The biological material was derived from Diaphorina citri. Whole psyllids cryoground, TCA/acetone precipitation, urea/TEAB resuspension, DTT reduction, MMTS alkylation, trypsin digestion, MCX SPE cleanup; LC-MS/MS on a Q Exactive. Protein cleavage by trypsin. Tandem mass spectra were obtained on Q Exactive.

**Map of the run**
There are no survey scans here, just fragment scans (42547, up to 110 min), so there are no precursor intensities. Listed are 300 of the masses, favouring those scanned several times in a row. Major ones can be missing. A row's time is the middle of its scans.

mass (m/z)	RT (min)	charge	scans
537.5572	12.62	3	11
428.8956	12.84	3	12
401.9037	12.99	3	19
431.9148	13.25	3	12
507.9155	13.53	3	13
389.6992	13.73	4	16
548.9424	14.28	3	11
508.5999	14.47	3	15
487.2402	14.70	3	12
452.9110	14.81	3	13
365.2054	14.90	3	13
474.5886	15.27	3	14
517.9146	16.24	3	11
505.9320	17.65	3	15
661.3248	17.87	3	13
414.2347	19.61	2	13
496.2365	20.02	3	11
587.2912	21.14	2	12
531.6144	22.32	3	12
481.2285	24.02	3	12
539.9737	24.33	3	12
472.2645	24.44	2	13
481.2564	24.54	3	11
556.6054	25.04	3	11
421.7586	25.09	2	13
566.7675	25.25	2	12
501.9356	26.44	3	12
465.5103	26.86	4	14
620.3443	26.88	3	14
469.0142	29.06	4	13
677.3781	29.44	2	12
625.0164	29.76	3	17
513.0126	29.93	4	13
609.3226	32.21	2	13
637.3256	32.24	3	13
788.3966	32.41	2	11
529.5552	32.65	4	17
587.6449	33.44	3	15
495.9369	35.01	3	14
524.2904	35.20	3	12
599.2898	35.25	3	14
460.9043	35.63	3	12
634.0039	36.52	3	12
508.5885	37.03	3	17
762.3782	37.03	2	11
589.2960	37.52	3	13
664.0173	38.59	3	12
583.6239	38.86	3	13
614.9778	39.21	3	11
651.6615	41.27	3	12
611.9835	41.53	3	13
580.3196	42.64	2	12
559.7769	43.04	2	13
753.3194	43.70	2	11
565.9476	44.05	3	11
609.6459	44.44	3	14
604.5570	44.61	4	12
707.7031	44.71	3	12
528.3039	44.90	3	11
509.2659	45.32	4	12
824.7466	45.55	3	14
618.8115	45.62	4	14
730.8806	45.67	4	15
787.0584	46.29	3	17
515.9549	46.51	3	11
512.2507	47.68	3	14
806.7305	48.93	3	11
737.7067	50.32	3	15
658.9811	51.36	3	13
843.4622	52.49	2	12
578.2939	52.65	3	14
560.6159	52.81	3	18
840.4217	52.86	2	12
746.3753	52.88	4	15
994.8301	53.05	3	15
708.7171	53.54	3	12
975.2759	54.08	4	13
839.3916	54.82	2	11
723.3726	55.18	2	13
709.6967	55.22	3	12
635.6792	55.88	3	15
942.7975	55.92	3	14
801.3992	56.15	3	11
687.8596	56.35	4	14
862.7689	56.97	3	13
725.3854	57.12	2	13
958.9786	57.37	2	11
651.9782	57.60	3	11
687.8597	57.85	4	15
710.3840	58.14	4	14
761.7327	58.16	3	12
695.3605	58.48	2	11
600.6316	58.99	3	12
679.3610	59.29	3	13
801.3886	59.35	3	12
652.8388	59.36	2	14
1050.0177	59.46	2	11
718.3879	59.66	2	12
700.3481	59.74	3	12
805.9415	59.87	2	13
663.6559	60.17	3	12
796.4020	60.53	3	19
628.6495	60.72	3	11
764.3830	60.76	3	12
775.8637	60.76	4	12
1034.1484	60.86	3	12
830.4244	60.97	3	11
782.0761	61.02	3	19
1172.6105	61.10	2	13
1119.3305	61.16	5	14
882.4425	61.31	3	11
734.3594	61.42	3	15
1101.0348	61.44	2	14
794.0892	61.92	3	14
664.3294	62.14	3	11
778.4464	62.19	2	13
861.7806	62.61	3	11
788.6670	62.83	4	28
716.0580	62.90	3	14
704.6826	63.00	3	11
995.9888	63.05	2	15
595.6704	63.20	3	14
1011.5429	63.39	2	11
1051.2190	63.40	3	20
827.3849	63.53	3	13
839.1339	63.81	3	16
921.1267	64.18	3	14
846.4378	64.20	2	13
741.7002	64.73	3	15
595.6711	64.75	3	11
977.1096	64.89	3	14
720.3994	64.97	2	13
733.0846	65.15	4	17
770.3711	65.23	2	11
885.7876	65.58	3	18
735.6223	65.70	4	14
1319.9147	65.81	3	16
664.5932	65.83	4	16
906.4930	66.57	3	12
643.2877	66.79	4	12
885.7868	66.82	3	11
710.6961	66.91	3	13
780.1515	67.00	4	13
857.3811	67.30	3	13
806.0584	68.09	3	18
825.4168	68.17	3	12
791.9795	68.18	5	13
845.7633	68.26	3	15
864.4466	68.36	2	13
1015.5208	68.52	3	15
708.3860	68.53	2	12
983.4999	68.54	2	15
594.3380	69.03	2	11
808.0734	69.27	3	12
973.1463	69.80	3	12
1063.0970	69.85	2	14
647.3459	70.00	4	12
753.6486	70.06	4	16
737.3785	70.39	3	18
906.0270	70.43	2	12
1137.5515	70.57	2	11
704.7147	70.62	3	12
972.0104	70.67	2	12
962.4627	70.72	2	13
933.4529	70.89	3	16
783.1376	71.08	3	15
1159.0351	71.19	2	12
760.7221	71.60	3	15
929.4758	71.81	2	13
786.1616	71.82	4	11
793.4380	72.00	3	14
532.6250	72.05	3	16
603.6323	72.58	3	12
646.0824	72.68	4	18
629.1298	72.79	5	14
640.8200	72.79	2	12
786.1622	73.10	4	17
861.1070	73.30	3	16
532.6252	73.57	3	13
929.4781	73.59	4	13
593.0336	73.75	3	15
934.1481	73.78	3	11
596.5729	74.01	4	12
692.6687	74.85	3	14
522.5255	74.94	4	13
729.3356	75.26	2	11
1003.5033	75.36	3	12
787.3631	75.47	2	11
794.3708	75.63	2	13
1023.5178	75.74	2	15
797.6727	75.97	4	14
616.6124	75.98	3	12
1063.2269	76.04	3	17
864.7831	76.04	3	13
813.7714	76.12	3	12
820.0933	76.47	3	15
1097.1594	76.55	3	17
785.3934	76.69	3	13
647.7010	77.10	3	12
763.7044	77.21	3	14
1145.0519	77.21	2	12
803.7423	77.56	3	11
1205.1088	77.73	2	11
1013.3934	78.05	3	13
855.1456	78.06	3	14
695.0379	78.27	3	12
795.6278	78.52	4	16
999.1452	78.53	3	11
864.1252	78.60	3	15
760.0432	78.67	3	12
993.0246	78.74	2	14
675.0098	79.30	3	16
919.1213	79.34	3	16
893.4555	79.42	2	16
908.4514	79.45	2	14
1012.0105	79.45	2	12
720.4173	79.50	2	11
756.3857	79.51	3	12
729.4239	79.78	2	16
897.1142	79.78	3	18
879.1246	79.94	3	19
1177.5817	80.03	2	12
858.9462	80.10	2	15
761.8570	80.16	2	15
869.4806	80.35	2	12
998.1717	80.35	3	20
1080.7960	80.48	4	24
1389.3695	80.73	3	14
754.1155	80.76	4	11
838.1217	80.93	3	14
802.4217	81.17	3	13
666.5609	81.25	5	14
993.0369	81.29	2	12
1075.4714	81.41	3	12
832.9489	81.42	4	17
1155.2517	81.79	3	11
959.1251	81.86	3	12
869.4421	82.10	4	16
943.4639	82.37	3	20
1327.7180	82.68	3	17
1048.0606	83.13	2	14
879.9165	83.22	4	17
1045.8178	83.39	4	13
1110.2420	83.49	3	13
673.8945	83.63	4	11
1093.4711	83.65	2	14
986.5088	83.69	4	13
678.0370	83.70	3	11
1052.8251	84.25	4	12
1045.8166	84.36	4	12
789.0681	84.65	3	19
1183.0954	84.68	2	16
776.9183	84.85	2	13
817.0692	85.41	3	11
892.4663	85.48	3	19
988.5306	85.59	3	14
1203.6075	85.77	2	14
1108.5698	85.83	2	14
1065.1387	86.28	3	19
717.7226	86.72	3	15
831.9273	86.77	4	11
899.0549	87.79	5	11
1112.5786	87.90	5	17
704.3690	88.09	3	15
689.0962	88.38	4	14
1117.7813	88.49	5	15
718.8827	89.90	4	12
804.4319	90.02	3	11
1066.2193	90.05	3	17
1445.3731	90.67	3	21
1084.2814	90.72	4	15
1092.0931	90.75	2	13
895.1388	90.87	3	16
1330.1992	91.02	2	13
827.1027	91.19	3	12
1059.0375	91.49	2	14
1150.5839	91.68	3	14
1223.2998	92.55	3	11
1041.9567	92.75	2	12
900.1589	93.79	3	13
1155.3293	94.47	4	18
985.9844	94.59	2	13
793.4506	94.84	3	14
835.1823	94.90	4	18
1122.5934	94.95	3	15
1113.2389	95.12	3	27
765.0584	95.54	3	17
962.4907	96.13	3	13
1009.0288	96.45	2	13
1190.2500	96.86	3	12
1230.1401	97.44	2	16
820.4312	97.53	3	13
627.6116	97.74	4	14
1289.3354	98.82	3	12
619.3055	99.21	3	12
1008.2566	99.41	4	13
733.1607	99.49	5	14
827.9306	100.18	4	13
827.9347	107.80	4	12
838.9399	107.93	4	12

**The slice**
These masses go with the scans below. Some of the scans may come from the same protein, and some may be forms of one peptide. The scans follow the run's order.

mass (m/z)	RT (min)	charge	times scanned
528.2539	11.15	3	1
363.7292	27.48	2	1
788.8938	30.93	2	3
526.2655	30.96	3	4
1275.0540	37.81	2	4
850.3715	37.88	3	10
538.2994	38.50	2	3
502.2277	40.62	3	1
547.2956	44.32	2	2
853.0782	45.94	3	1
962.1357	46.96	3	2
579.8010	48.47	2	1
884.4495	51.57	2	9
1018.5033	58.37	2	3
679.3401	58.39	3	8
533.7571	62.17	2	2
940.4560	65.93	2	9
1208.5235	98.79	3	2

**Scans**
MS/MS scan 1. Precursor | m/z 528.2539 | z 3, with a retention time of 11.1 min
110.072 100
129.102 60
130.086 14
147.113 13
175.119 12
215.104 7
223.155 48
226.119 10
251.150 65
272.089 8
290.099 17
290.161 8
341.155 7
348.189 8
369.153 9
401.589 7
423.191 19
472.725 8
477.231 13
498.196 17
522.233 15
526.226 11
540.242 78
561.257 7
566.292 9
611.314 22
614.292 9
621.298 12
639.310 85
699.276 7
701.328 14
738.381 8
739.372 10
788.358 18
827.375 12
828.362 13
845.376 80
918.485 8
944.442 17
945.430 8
Matched peaks:
147.113: y1 +K
348.189: y3 +SN
477.231: y4 +E
614.292: y5 +H
701.328: y6 +S
788.358: y7 +S
845.376: y8 +G
423.191: y8²⁺
944.442: y9 +V
472.725: y9²⁺
251.150: b2 +HL
540.242: b5 +SSD
639.310: b6 +V
738.381: b7 +V
129.102: y1-H2O
130.086: y1-NH3
522.233: b5-H2O
621.298: b6-H2O
223.155: a2
611.314: a6
215.104: DV internal
272.089: SSD-H2O internal
290.099: SSD internal
369.153: GSSH internal
110.072: immonium H
Rank 1: HLSSDVVGSSHESNK (high, 99%)
Protein: Cytospin-A-like (LOC113471793, A0A3Q0JIR1)

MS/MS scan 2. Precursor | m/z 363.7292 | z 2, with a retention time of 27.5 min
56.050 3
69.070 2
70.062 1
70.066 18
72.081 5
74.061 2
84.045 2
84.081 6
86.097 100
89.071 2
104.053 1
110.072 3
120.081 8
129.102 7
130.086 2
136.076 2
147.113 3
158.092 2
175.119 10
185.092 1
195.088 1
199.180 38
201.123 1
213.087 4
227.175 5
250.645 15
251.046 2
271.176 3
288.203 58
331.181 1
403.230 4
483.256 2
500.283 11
Matched peaks:
147.113: y1 +K
185.092: b2 +SP
129.102: y1-H2O
130.086: y1-NH3
70.066: immonium P
84.081: immonium K-NH3
86.097: immonium L/I
Rank 1: SPGPKLK (fairly high, 85%) / another sequence or form (very low, 15%)
Protein: TRIO and F-actin-binding protein isoform X1 (LOC103505815, A0A3Q0IKP3)

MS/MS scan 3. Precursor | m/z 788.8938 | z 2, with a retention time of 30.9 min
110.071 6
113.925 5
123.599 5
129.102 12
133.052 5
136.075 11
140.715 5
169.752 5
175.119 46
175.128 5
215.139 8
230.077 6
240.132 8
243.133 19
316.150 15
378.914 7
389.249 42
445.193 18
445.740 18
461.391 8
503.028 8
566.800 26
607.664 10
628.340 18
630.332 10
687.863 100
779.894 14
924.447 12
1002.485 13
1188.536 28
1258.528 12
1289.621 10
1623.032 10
Matched peaks:
175.119: y1 +R
389.249: y3 +TL
445.740: y7²⁺
566.800: y9²⁺ +IE
687.863: y11²⁺ +LE
316.150: b3 +SDL
445.193: b4 +E
1188.536: b10
1002.485: y8-NH3
779.894: parent-H2O²⁺
215.139: TL internal
243.133: LE internal
Rank 1: SDLEIETERDTLR (high, 99%)
Protein: Uncharacterized protein LOC103522857 (LOC103522857, A0A1S3DQC2)

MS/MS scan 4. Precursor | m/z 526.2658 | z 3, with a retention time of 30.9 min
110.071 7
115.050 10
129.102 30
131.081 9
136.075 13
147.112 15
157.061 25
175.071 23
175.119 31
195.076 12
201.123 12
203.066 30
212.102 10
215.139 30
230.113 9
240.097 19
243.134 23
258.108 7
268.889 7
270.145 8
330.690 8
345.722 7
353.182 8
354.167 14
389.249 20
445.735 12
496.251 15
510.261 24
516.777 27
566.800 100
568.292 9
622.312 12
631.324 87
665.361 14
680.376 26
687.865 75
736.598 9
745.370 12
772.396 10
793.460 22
The same neutral mass as scan 3, in a different charge state and at about the same time. The peaks in common include that scan's y1, y3, y7²⁺, y9²⁺ and y11²⁺.
Matched peaks:
175.119: y1 +R
389.249: y3 +TL
330.690: y5²⁺ +RD
445.735: y7²⁺ +TE
510.261: y8²⁺ +E
566.800: y9²⁺ +I
631.324: y10²⁺ +E
687.865: y11²⁺ +L
745.370: y12²⁺ +D
203.066: b2 +SD
772.396: y6-NH3
622.312: y10-H2O²⁺
175.071: a2
215.139: TL internal
243.134: LE internal
Rank 1: SDLEIETERDTLR (high, 99%)
Protein: Uncharacterized protein LOC103522857 (LOC103522857, A0A1S3DQC2)

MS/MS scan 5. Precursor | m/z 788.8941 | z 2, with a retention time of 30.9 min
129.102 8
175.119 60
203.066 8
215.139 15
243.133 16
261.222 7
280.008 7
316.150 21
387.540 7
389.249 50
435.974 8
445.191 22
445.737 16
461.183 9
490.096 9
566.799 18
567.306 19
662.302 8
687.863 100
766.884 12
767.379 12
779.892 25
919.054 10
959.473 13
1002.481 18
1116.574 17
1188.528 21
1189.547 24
The same precursor as scan 3 and at about the same time. Shared peaks include that scan's b3, b4, b10, y1, y3, y7²⁺, y9²⁺ and y11²⁺.
Matched peaks:
175.119: y1 +R
389.249: y3 +TL
445.737: y7²⁺
566.799: y9²⁺ +IE
687.863: y11²⁺ +LE
203.066: b2 +SD
316.150: b3 +L
445.191: b4 +E
1188.528: b10
1002.481: y8-NH3
779.892: parent-H2O²⁺
215.139: TL internal
243.133: LE internal
567.306: y9²⁺ 13C
Rank 1: SDLEIETERDTLR (high, 99%)
Protein: Uncharacterized protein LOC103522857 (LOC103522857, A0A1S3DQC2)

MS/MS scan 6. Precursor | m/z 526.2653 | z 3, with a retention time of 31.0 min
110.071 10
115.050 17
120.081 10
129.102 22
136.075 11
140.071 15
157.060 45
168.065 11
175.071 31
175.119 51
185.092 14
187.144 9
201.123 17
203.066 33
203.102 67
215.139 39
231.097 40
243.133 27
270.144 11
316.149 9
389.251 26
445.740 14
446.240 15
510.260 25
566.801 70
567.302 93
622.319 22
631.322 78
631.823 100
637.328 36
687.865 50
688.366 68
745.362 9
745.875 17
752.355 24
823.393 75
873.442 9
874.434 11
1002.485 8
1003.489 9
The same neutral mass as scan 5, at another charge and at about the same time. Recurring here: scan 5's b2, b3, y1, y3, y7²⁺, y9²⁺ and y11²⁺.
Matched peaks:
175.119: y1 +R
389.251: y3 +TL
445.740: y7²⁺
510.260: y8²⁺ +E
566.801: y9²⁺ +I
631.322: y10²⁺ +E
687.865: y11²⁺ +L
203.066: b2 +SD
316.149: b3 +L
873.442: y7-NH3
1002.485: y8-NH3
622.319: y10-H2O²⁺
175.071: a2
446.240: y7²⁺ 13C
567.302: y9²⁺ 13C
631.823: y10²⁺ 13C
688.366: y11²⁺ 13C
1003.489: y8-NH3 13C
Rank 1: SDLEIETERDTLR (high, 99%)
Protein: Uncharacterized protein LOC103522857 (LOC103522857, A0A1S3DQC2)

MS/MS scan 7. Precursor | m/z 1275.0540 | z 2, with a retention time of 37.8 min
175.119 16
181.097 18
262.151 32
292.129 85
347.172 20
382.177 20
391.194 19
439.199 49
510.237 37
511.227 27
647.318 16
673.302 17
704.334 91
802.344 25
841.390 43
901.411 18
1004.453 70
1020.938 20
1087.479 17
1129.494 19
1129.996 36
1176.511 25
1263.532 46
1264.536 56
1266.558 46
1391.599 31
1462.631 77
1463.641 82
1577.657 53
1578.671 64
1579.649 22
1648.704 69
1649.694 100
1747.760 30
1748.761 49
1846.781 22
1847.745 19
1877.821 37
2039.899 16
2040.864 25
Matched peaks:
175.119: y1 +R
262.151: y2 +S
391.194: y3 +E
647.318: y5 +QQ
704.334: y6 +G
841.390: y7 +H
1004.453: y8 +Y
1176.511: y10 +GD
1263.532: y11 +S
1391.599: y12 +Q
1462.631: y13 +A
1577.657: y14 +D
1648.704: y15 +A
1747.760: y16 +V
2039.899: y18 +YE
1129.494: y20²⁺ +FA
292.129: b2 +YQ
439.199: b3 +F
510.237: b4 +A
673.302: b5 +Y
802.344: b6 +E
901.411: b7 +V
1087.479: b9 +AD
1266.558: parent-NH3²⁺
347.172: QFA internal
382.177: FAY internal
1129.996: y20²⁺ 13C
1264.536: y11 13C
1463.641: y13 13C
1578.671: y14 13C
1649.694: y15 13C
1748.761: y16 13C
Rank 1: YQFAYEVADAQSGDYHGQQESR (high, 99%)
Protein: Larval cuticle protein A2B-like (LOC103516677, A0A1S3DFD7)

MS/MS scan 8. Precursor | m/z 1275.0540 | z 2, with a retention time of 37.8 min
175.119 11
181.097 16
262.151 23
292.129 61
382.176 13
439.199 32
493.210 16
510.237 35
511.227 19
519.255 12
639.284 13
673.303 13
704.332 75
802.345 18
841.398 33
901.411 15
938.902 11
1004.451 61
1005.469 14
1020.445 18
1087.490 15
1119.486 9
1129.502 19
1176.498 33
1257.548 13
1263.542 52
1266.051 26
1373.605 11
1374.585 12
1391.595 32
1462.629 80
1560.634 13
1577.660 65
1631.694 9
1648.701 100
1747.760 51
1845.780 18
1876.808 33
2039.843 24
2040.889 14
The same precursor as scan 7 and at about the same time. Shared peaks include that scan's y10, y11, y12, y13, y14, y15, y16 and y20²⁺.
Matched peaks:
175.119: y1 +R
262.151: y2 +S
519.255: y4 +QE
704.332: y6 +GQ
841.398: y7 +H
1004.451: y8 +Y
1119.486: y9 +D
1176.498: y10 +G
1263.542: y11 +S
1391.595: y12 +Q
1462.629: y13 +A
1577.660: y14 +D
1648.701: y15 +A
1747.760: y16 +V
1876.808: y17 +E
938.902: y17²⁺
2039.843: y18 +Y
1020.445: y18²⁺
1129.502: y20²⁺ +FA
292.129: b2 +YQ
439.199: b3 +F
510.237: b4 +A
673.303: b5 +Y
802.345: b6 +E
901.411: b7 +V
1087.490: b9 +AD
1373.605: b12 +AQS
1845.780: b16
1374.585: y12-NH3
1560.634: y14-NH3
1631.694: y15-NH3
493.210: b4-NH3
1266.051: parent-H2O²⁺
382.176: FAY internal
Rank 1: YQFAYEVADAQSGDYHGQQESR (high, 99%)
Protein: Larval cuticle protein A2B-like (LOC103516677, A0A1S3DFD7)

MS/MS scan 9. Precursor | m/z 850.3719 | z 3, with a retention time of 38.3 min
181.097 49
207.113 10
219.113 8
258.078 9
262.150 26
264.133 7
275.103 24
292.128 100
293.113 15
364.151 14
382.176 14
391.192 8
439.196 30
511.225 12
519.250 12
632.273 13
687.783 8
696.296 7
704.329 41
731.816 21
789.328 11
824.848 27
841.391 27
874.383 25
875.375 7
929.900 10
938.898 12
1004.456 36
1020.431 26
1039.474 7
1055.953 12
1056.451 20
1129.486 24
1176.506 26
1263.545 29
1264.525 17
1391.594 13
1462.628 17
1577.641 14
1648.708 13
Same neutral mass as scan 7, in a different charge state. Recurring here: that scan's y8, y10, y11, y12, y13, y14, y15 and y20²⁺.
Matched peaks:
262.150: y2 +SR
391.192: y3 +E
519.250: y4 +Q
704.329: y6 +GQ
841.391: y7 +H
1004.456: y8 +Y
1176.506: y10 +GD
1263.545: y11 +S
632.273: y11²⁺
1391.594: y12 +Q
696.296: y12²⁺
1462.628: y13 +A
731.816: y13²⁺
1577.641: y14 +D
789.328: y14²⁺
1648.708: y15 +A
824.848: y15²⁺
874.383: y16²⁺ +V
938.898: y17²⁺ +E
1020.431: y18²⁺ +Y
1055.953: y19²⁺ +A
1129.486: y20²⁺ +F
292.128: b2 +YQ
439.196: b3 +F
687.783: y12-NH3²⁺
929.900: y17-H2O²⁺
275.103: b2-NH3
264.133: a2
219.113: FA internal
293.113: YE internal
364.151: AYE internal
382.176: FAY internal
1056.451: y19²⁺ 13C
Rank 1: YQFAYEVADAQSGDYHGQQESR (high, 99%)
Protein: Larval cuticle protein A2B-like (LOC103516677, A0A1S3DFD7)

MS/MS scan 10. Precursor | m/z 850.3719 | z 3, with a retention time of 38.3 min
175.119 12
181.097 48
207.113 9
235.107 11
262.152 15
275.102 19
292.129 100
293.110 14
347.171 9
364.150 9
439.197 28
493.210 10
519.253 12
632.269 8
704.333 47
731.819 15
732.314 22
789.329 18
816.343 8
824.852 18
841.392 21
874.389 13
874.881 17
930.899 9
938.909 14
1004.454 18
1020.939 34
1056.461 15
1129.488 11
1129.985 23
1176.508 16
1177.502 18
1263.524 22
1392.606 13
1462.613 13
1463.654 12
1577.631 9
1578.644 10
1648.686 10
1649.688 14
Same precursor as scan 9 and at about the same time. The peaks in common include scan 9's y13²⁺, y14, y14²⁺, y15, y15²⁺, y16²⁺, y17²⁺ and y20²⁺.
Matched peaks:
175.119: y1 +R
262.152: y2 +S
519.253: y4 +QE
704.333: y6 +GQ
841.392: y7 +H
1004.454: y8 +Y
1176.508: y10 +GD
1263.524: y11 +S
632.269: y11²⁺
1462.613: y13 +AQ
731.819: y13²⁺
1577.631: y14 +D
789.329: y14²⁺
1648.686: y15 +A
824.852: y15²⁺
874.389: y16²⁺ +V
938.909: y17²⁺ +E
1129.488: y20²⁺ +FAY
292.129: b2 +YQ
439.197: b3 +F
816.343: y15-NH3²⁺
275.102: b2-NH3
493.210: b4-NH3
207.113: AY-CO internal
235.107: AY internal
347.171: QFA internal
364.150: AYE internal
1129.985: y20²⁺ 13C
1177.502: y10 13C
1578.644: y14 13C
1649.688: y15 13C
Rank 1: YQFAYEVADAQSGDYHGQQESR (high, 99%)
Protein: Larval cuticle protein A2B-like (LOC103516677, A0A1S3DFD7)

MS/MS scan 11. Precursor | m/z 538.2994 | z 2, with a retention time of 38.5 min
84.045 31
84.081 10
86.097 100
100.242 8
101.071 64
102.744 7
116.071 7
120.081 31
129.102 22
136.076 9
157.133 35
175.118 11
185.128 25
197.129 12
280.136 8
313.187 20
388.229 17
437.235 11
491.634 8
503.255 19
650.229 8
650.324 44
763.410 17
Matched peaks:
175.118: y1 +R
388.229: y3 +NV
503.255: y4 +D
650.324: y5 +F
763.410: y6 +I
185.128: b2 +LA
313.187: b3 +Q
437.235: y7-H2O²⁺
157.133: a2
84.045: immonium Q-NH3
86.097: immonium L/I
101.071: immonium Q
120.081: immonium F
Rank 1: LAQIFDNVR (high, 99%)
Protein: Uncharacterized protein LOC103522857 (LOC103522857, A0A1S3DQC2)

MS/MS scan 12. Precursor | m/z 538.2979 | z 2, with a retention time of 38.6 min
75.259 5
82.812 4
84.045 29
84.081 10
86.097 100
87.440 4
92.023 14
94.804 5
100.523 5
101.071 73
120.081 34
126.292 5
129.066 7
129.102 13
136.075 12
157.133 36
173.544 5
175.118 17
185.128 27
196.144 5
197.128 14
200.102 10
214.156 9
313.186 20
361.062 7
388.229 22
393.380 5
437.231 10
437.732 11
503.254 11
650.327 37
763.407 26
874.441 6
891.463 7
Same precursor as scan 11 and at about the same time. The peaks in common include scan 11's b2, b3, y1, y3, y4, y5 and y6.
Matched peaks:
175.118: y1 +R
388.229: y3 +NV
503.254: y4 +D
650.327: y5 +F
763.407: y6 +I
891.463: y7 +Q
185.128: b2 +LA
313.186: b3 +Q
874.441: y7-NH3
437.231: y7-H2O²⁺
157.133: a2
200.102: AQ internal
84.045: immonium Q-NH3
86.097: immonium L/I
101.071: immonium Q
120.081: immonium F
437.732: y7-H2O²⁺ 13C
Rank 1: LAQIFDNVR (high, 99%)
Protein: Uncharacterized protein LOC103522857 (LOC103522857, A0A1S3DQC2)

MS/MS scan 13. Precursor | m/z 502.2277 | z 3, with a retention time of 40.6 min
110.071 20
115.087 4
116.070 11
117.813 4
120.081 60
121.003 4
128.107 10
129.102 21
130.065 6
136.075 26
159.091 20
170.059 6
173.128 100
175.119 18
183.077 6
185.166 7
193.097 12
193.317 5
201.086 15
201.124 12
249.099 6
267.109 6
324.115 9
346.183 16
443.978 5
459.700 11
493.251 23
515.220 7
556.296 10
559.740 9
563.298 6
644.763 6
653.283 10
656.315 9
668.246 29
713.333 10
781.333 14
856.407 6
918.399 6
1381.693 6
Matched peaks:
175.119: y1 +R
324.115: y2 +C(mmts)
668.246: y5 +SQE
781.333: y6 +L
918.399: y7 +H
459.700: y7²⁺
559.740: y9²⁺ +AE
201.124: b2 +TV
515.220: y8-H2O²⁺
173.128: a2
183.077: AE-H2O internal
201.086: AE internal
249.099: EH-H2O internal
267.109: EH internal
110.071: immonium H
159.091: immonium W
Rank 1: TVWAEHLSQEC(mmts)R (high, 99%)
Protein: LOW QUALITY PROTEIN: 60S ribosomal protein L3 (LOC103511427, A0A3Q0J209)

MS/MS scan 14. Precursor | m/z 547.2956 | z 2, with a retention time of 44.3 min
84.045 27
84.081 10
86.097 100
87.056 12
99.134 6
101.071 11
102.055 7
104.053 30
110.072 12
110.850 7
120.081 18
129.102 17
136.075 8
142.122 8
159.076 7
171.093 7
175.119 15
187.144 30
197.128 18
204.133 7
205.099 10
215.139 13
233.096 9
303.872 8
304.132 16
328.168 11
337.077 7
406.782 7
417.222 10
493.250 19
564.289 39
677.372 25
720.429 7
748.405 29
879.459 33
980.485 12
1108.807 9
Matched peaks:
175.119: y1 +R
493.250: y4 +GFN
564.289: y5 +A
677.372: y6 +I
748.405: y7 +A
879.459: y8 +M
980.485: y9 +T
215.139: b2 +IT
417.222: b4 +MA
197.128: b2-H2O
328.168: b3-H2O
187.144: a2
205.099: GF internal
233.096: TM internal
304.132: TMA internal
86.097: immonium L/I
87.056: immonium N
104.053: immonium M
120.081: immonium F
Rank 1: ITMAIAGFNR (high, 99%)
Protein: Uncharacterized protein LOC103522857 (LOC103522857, A0A1S3DQC2)

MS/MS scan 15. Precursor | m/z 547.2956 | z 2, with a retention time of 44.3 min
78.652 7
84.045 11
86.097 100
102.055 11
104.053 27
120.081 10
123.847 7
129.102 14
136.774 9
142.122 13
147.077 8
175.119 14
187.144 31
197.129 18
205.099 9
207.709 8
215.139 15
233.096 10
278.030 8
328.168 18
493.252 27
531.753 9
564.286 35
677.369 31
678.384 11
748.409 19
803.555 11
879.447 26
Same precursor as scan 14 and at about the same time. Recurring here: that scan's b2, y1, y4, y5, y6, y7 and y8.
Matched peaks:
175.119: y1 +R
493.252: y4 +GFN
564.286: y5 +A
677.369: y6 +I
748.409: y7 +A
879.447: y8 +M
215.139: b2 +IT
197.129: b2-H2O
328.168: b3-H2O
187.144: a2
205.099: TM-CO internal
233.096: TM internal
86.097: immonium L/I
104.053: immonium M
120.081: immonium F
Rank 1: ITMAIAGFNR (high, 99%)
Protein: Uncharacterized protein LOC103522857 (LOC103522857, A0A1S3DQC2)

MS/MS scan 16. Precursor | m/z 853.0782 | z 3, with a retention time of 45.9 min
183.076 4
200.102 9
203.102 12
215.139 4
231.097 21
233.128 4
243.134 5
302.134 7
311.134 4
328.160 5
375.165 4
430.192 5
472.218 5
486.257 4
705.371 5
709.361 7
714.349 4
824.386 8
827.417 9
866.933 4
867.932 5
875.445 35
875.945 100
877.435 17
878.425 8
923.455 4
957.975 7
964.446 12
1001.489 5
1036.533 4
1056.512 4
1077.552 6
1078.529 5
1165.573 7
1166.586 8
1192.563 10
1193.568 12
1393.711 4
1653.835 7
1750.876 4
Matched peaks:
709.361: y5
824.386: y6 +D
923.455: y7 +V
1036.533: y8 +L
1165.573: y9 +E
875.445: y14²⁺
231.097: b2 +TE
302.134: b3 +A
430.192: b4 +Q
866.933: y14-NH3²⁺
203.102: a2
328.160: AQQ internal
375.165: PYN internal
472.218: PPYN internal
714.349: PPYNIE internal
1166.586: y9 13C
Rank 1: TEAQQSYPPYNIELVDENKYR (fairly high, 90%)
Protein: Uncharacterized protein LOC103522857 (LOC103522857, A0A1S3DQC2)

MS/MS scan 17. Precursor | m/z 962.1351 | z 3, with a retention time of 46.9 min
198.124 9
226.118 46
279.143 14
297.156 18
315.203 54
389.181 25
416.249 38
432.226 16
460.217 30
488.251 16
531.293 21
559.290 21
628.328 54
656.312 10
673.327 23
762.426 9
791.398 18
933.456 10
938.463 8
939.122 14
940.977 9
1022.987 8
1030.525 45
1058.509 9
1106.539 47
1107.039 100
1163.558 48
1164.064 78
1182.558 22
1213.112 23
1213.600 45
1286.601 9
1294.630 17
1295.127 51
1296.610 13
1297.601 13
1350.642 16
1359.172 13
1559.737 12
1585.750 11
Matched peaks:
315.203: y3 +PAK
416.249: y4 +T
628.328: y6 +PD
791.398: y7 +Y
933.456: y9 +AA
1030.525: y10 +P
940.977: y17²⁺
1106.539: y20²⁺ +PAY
1163.558: y21²⁺ +N
1213.112: y22²⁺ +V
1294.630: y23²⁺ +Y
938.463: y25³⁺ +PQ
297.156: b3 +APQ
460.217: b4 +Y
559.290: b5 +V
673.327: b6 +N
279.143: b3-H2O
656.312: b6-NH3
1559.737: b14-NH3
432.226: a4
531.293: a5
198.124: PQ-CO internal
226.118: PQ internal
389.181: PQY internal
488.251: PQYV internal
1107.039: y20²⁺ 13C
1164.064: y21²⁺ 13C
1295.127: y23²⁺ 13C
Rank 1: APQYVNPAYVRPGYYDPAAYPDTPAK (fairly high, 90%)
Protein: Larval cuticle protein A2B-like (LOC103516677, A0A1S3DFD7)

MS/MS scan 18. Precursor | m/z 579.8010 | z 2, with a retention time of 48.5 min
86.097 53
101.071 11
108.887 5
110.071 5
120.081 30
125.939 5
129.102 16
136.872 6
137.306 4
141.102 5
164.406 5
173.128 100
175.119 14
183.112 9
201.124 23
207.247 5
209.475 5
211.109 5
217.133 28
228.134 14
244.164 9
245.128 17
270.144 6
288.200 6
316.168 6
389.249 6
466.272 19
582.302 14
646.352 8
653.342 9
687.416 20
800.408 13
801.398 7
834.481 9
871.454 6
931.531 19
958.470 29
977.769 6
Matched peaks:
175.119: y1 +R
582.302: y4 +PFY
653.342: y5 +A
800.408: y6 +F
871.454: y7 +A
958.470: y8 +S
201.124: b2 +TV
183.112: b2-H2O
270.144: b3-H2O
173.128: a2
217.133: PF-CO internal
245.128: PF internal
316.168: FAP internal
120.081: immonium F
Rank 1: TVSAFAPFYR (high, 99%)
Protein: Uncharacterized protein LOC103522857 (LOC103522857, A0A1S3DQC2)
Probably co-isolated: LNPFAQVTIR [z=2] - b2 228.134, y3 389.249, y6 687.416, y7 834.481, y8 931.531

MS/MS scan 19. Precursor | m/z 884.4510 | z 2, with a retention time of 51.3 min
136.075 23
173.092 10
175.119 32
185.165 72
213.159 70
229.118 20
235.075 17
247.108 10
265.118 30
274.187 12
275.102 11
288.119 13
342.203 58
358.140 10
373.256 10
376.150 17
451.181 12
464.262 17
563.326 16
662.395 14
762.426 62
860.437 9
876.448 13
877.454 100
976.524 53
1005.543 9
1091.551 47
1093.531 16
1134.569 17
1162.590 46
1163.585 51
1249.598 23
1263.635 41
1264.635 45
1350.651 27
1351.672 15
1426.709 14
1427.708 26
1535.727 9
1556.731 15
Matched peaks:
175.119: y1 +R
274.187: y2 +V
373.256: y3 +V
762.426: y7
877.454: y8 +N(deam)
976.524: y9 +V
1091.551: y10 +D
1162.590: y11 +A
1263.635: y12 +T
1426.709: y13 +Y
213.159: b2 +IV
342.203: b3 +E
860.437: y8-NH3
185.165: a2
173.092: TA internal
229.118: VE internal
247.108: YT-H2O internal
265.118: YT internal
288.119: TAD internal
451.181: YTAD internal
136.075: immonium Y
1163.585: y11 13C
1264.635: y12 13C
Rank 1: IVEYTADVN(deam)GFNAVVR (high, 99%)
Protein: Larval cuticle protein A2B-like (LOC103516677, A0A1S3DFD7)

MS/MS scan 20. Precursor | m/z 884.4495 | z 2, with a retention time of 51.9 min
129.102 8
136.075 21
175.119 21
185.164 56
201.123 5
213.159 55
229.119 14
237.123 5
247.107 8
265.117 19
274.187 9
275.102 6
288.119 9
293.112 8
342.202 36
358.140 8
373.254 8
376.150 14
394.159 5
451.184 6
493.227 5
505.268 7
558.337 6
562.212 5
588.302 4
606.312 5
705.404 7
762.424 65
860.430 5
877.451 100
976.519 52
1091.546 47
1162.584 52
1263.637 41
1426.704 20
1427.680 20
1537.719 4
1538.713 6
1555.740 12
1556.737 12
Same precursor as scan 19. Shared peaks include that scan's y3, y7, y8, y9, y10, y11, y12 and y13.
Matched peaks:
175.119: y1 +R
274.187: y2 +V
373.254: y3 +V
558.337: y5 +NA
705.404: y6 +F
762.424: y7 +G
877.451: y8 +N(deam)
976.519: y9 +V
1091.546: y10 +D
1162.584: y11 +A
1263.637: y12 +T
1426.704: y13 +Y
1555.740: y14 +E
213.159: b2 +IV
342.202: b3 +E
505.268: b4 +Y
606.312: b5 +T
860.430: y8-NH3
1537.719: y14-H2O
1538.713: y14-NH3
588.302: b5-H2O
185.164: a2
201.123: VE-CO internal
229.119: VE internal
237.123: YT-CO internal
247.107: YT-H2O internal
265.117: YT internal
275.102: EY-H2O internal
288.119: TAD internal
293.112: EY internal
376.150: EYT-H2O internal
394.159: EYT internal
451.184: YTAD internal
493.227: VEYT internal
136.075: immonium Y
1556.737: y14 13C
Rank 1: IVEYTADVN(deam)GFNAVVR (high, 99%)
Protein: Larval cuticle protein A2B-like (LOC103516677, A0A1S3DFD7)

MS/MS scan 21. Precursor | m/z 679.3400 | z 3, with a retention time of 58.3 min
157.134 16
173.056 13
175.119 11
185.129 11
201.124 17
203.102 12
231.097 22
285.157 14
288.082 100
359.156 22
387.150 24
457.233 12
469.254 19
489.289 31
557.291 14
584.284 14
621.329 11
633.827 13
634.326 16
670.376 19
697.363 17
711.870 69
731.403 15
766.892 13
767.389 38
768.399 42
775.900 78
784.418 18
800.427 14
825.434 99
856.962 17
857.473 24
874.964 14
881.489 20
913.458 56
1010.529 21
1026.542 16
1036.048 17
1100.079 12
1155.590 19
Matched peaks:
175.119: y1 +R
489.289: y4 +GTR
633.827: y11²⁺
711.870: y13²⁺ +GV
775.900: y14²⁺ +Q
825.434: y15²⁺ +V
874.964: y16²⁺ +V
173.056: b2 +DG
288.082: b3 +D
387.150: b4 +V
766.892: y14-H2O²⁺
767.389: y14-NH3²⁺
359.156: a4
201.124: SL internal
285.157: VQG internal
634.326: y11²⁺ 13C
Rank 1: DGDVVQGVYSLVEADGTRR (fairly high, 90%)
Protein: Larval cuticle protein A2B-like (LOC103516677, A0A1S3DFD7)

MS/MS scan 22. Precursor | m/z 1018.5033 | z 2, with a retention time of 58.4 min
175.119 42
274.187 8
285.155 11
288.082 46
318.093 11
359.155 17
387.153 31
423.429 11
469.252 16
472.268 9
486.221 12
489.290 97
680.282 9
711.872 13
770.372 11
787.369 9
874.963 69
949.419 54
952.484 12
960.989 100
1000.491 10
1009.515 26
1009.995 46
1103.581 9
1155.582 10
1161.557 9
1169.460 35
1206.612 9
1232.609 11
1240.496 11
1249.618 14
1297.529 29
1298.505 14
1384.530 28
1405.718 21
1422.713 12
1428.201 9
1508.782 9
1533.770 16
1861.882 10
Same neutral mass as scan 21, at another charge and at about the same time. Shared peaks include that scan's b3, b4, y1, y4, y13²⁺ and y16²⁺.
Matched peaks:
175.119: y1 +R
489.290: y4 +GTR
1103.581: y10
1422.713: y13 +GVY
711.872: y13²⁺
874.963: y16²⁺ +VVQ
960.989: y18²⁺ +GD
288.082: b3 +DGD
387.153: b4 +V
486.221: b5 +V
770.372: b8 +QGV
1232.609: b12
1861.882: b18
472.268: y4-NH3
787.369: y7-NH3
1249.618: y11-NH3
1405.718: y13-NH3
1533.770: y14-NH3
952.484: y18-NH3²⁺
359.155: a4
1009.515: parent-H2O²⁺
1009.995: parent-NH3²⁺
285.155: VQG internal
Rank 1: DGDVVQGVYSLVEADGTRR (high, 99%)
Protein: Larval cuticle protein A2B-like (LOC103516677, A0A1S3DFD7)

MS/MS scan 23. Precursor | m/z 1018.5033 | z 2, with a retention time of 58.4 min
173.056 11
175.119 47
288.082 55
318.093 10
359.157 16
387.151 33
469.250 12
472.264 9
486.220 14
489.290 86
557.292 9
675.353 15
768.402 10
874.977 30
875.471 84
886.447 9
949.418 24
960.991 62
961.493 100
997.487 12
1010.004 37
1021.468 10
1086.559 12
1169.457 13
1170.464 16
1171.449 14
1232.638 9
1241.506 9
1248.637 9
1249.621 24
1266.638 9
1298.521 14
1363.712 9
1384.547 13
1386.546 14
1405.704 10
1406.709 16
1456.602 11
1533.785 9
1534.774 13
The same precursor as scan 22 and at about the same time. Recurring here: scan 22's b3, b4, b5, y1, y4 and y18²⁺.
Matched peaks:
175.119: y1 +R
489.290: y4 +GTR
675.353: y6 +AD
1266.638: y11
960.991: y18²⁺
173.056: b2 +DG
288.082: b3 +D
387.151: b4 +V
486.220: b5 +V
472.264: y4-NH3
1086.559: y10-NH3
1248.637: y11-H2O
1249.621: y11-NH3
1405.704: y13-NH3
359.157: a4
961.493: y18²⁺ 13C
1406.709: y13-NH3 13C
Rank 1: DGDVVQGVYSLVEADGTRR (high, 99%)
Protein: Larval cuticle protein A2B-like (LOC103516677, A0A1S3DFD7)

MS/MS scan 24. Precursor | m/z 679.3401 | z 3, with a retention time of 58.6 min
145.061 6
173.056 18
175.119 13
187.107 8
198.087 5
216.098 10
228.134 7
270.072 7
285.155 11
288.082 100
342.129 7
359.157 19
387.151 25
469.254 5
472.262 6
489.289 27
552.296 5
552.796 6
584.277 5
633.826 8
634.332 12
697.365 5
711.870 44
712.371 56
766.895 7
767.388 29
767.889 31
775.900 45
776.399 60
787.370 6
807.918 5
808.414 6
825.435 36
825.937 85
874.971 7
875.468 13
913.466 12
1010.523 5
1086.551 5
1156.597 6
Same precursor as scan 21 and at about the same time. Shared peaks include scan 21's b4, y1, y4, y11²⁺, y13²⁺, y14²⁺, y15²⁺ and y16²⁺.
Matched peaks:
175.119: y1 +R
489.289: y4 +GTR
552.296: y10²⁺
633.826: y11²⁺ +Y
711.870: y13²⁺ +GV
775.900: y14²⁺ +Q
825.435: y15²⁺ +V
874.971: y16²⁺ +V
173.056: b2 +DG
288.082: b3 +D
387.151: b4 +V
472.262: y4-NH3
787.370: y7-NH3
1086.551: y10-NH3
766.895: y14-H2O²⁺
767.388: y14-NH3²⁺
270.072: b3-H2O
145.061: a2
359.157: a4
228.134: VQ internal
285.155: VQG internal
552.796: y10²⁺ 13C
634.332: y11²⁺ 13C
712.371: y13²⁺ 13C
767.889: y14-NH3²⁺ 13C
776.399: y14²⁺ 13C
875.468: y16²⁺ 13C
Rank 1: DGDVVQGVYSLVEADGTRR (high, 99%)
Protein: Larval cuticle protein A2B-like (LOC103516677, A0A1S3DFD7)

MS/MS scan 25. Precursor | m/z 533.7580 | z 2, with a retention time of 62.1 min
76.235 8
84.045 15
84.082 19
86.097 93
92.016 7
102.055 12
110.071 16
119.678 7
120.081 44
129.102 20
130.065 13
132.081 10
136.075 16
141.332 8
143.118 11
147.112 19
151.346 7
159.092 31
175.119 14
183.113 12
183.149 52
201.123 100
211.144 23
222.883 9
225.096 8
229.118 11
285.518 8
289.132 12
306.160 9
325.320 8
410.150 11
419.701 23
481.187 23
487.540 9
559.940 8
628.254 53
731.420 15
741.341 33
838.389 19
Matched peaks:
147.112: y1 +K
410.150: y3 +NC(mmts)
481.187: y4 +A
628.254: y5 +F
741.341: y6 +L
838.389: y7 +P
419.701: y7²⁺
229.118: b2 +DL
129.102: y1-H2O
201.123: a2
183.149: LP-CO internal
211.144: LP internal
84.082: immonium K-NH3
86.097: immonium L/I
120.081: immonium F
Rank 1: DLPLFANC(mmts)K (high, 99%)
Protein: Papilin-like (LOC103506437, A0A1S3CW98)

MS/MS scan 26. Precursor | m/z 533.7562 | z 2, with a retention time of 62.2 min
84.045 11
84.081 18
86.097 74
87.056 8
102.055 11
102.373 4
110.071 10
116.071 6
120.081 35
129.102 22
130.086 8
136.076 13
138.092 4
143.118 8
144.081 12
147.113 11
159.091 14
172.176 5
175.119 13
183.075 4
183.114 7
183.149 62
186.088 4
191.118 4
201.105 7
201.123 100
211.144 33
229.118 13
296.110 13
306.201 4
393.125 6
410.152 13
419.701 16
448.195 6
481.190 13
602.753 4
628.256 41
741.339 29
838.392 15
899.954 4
The same precursor as scan 25 and at about the same time. Shared peaks include scan 25's b2, y1, y3, y4, y5, y6, y7 and y7²⁺.
Matched peaks:
147.113: y1 +K
296.110: y2 +C(mmts)
410.152: y3 +N
481.190: y4 +A
628.256: y5 +F
741.339: y6 +L
838.392: y7 +P
419.701: y7²⁺
229.118: b2 +DL
129.102: y1-H2O
130.086: y1-NH3
393.125: y3-NH3
201.123: a2
183.149: LP-CO internal
186.088: AN internal
211.144: LP internal
84.081: immonium K-NH3
86.097: immonium L/I
87.056: immonium N
120.081: immonium F
Rank 1: DLPLFANC(mmts)K (high, 99%)
Protein: Papilin-like (LOC103506437, A0A1S3CW98)

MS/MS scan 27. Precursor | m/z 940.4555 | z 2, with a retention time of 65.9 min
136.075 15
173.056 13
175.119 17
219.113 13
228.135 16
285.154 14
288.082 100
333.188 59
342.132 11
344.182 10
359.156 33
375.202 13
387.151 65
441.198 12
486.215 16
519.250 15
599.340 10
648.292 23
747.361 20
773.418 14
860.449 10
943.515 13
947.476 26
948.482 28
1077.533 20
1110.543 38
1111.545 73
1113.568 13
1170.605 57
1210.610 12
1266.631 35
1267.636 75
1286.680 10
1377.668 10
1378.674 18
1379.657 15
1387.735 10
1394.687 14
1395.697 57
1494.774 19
Relative to scan 22, this peptide measures about 156.10 Da lighter. Shared peaks include that scan's b3, b4, b5 and y1. Moved by the same mass: that scan's y4 to 333.188 (y3 here), y10 to 947.476 (y9 here), y13 to 1266.631 (y12 here).
Matched peaks:
175.119: y1 +R
333.188: y3 +GT
519.250: y5 +AD
648.292: y6 +E
747.361: y7 +V
860.449: y8 +L
947.476: y9 +S
1110.543: y10 +Y
1266.631: y12 +GV
1394.687: y13 +Q
173.056: b2 +DG
288.082: b3 +D
387.151: b4 +V
486.215: b5 +V
1377.668: y13-NH3
359.156: a4
228.135: VQ internal
285.154: VQG internal
136.075: immonium Y
948.482: y9 13C
Rank 1: DGDVVQGVYSLVEADGTR (high, 99%)
Protein: Larval cuticle protein A2B-like (LOC103516677, A0A1S3DFD7)

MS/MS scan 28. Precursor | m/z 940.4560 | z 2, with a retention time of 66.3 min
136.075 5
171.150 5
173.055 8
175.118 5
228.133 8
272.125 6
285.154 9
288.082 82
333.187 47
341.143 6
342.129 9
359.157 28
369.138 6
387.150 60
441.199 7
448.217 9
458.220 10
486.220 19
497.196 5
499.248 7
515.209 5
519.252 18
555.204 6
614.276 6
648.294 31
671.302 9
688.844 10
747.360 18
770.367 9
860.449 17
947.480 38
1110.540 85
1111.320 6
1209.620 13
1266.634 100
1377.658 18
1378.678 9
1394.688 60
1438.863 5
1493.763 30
Same precursor as scan 27 and at about the same time. Recurring here: that scan's y5, y6, y7, y8, y9, y10, y12 and y13.
Matched peaks:
175.118: y1 +R
333.187: y3 +GT
448.217: y4 +D
519.252: y5 +A
648.294: y6 +E
747.360: y7 +V
860.449: y8 +L
947.480: y9 +S
1110.540: y10 +Y
1209.620: y11 +V
1266.634: y12 +G
1394.688: y13 +Q
1493.763: y14 +V
173.055: b2 +DG
288.082: b3 +D
387.150: b4 +V
486.220: b5 +V
614.276: b6 +Q
671.302: b7 +G
770.367: b8 +V
1377.658: y13-NH3
688.844: y13-H2O²⁺
369.138: b4-H2O
359.157: a4
228.133: VQ internal
272.125: GDV internal
285.154: VQG internal
136.075: immonium Y
Rank 1: DGDVVQGVYSLVEADGTR (high, 99%)
Protein: Larval cuticle protein A2B-like (LOC103516677, A0A1S3DFD7)

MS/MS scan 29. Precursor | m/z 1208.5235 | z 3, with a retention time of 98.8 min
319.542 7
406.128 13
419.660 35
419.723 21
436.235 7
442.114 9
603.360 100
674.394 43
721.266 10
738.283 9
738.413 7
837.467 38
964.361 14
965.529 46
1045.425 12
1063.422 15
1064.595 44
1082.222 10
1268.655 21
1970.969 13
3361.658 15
Matched peaks: no assignments
Rank 1: no confident match

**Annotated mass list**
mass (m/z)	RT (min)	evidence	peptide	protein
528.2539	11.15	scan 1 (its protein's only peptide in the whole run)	HLSSDVVGSSHESNK	Cytospin-A-like (A0A3Q0JIR1) (rests on one peptide)
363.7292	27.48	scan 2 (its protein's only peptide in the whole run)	SPGPKLK	TRIO and F-actin-binding protein isoform X1 (A0A3Q0IKP3) (rests on one peptide)
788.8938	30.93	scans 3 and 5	SDLEIETERDTLR	Uncharacterized protein LOC103522857 (A0A1S3DQC2)
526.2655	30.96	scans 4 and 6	SDLEIETERDTLR	Uncharacterized protein LOC103522857 (A0A1S3DQC2)
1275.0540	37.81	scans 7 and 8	YQFAYEVADAQSGDYHGQQESR	Larval cuticle protein A2B-like (A0A1S3DFD7)
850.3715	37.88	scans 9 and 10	YQFAYEVADAQSGDYHGQQESR	Larval cuticle protein A2B-like (A0A1S3DFD7)
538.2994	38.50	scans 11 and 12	LAQIFDNVR	Uncharacterized protein LOC103522857 (A0A1S3DQC2)
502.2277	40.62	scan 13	TVWAEHLSQEC(mmts)R	LOW QUALITY PROTEIN: 60S ribosomal protein L3 (A0A3Q0J209)
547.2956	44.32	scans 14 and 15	ITMAIAGFNR	Uncharacterized protein LOC103522857 (A0A1S3DQC2)
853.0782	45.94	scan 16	TEAQQSYPPYNIELVDENKYR	Uncharacterized protein LOC103522857 (A0A1S3DQC2)
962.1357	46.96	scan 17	APQYVNPAYVRPGYYDPAAYPDTPAK	Larval cuticle protein A2B-like (A0A1S3DFD7)
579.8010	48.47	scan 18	TVSAFAPFYR	Uncharacterized protein LOC103522857 (A0A1S3DQC2)
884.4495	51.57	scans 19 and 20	IVEYTADVN(deam)GFNAVVR	Larval cuticle protein A2B-like (A0A1S3DFD7)
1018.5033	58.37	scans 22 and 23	DGDVVQGVYSLVEADGTRR	Larval cuticle protein A2B-like (A0A1S3DFD7)
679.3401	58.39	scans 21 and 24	DGDVVQGVYSLVEADGTRR	Larval cuticle protein A2B-like (A0A1S3DFD7)
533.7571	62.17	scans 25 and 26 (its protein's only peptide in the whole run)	DLPLFANC(mmts)K	Papilin-like (A0A1S3CW98) (rests on one peptide)
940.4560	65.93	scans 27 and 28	DGDVVQGVYSLVEADGTR	Larval cuticle protein A2B-like (A0A1S3DFD7)
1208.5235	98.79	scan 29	unknown	-

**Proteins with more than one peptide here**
- Scans 3, 4, 5, 6, 11, 12, 14, 15, 16 and 18: 5 peptides of Uncharacterized protein LOC103522857 (LOC103522857, A0A1S3DQC2). These scans cover residues 2-11 and 19-71 of its 146 residues.
- Scans 7, 8, 9, 10, 17, 19, 20, 21, 22, 23, 24, 27 and 28: 5 peptides of Larval cuticle protein A2B-like (LOC103516677, A0A1S3DFD7). These scans cover residues 10-92 of its 142 residues.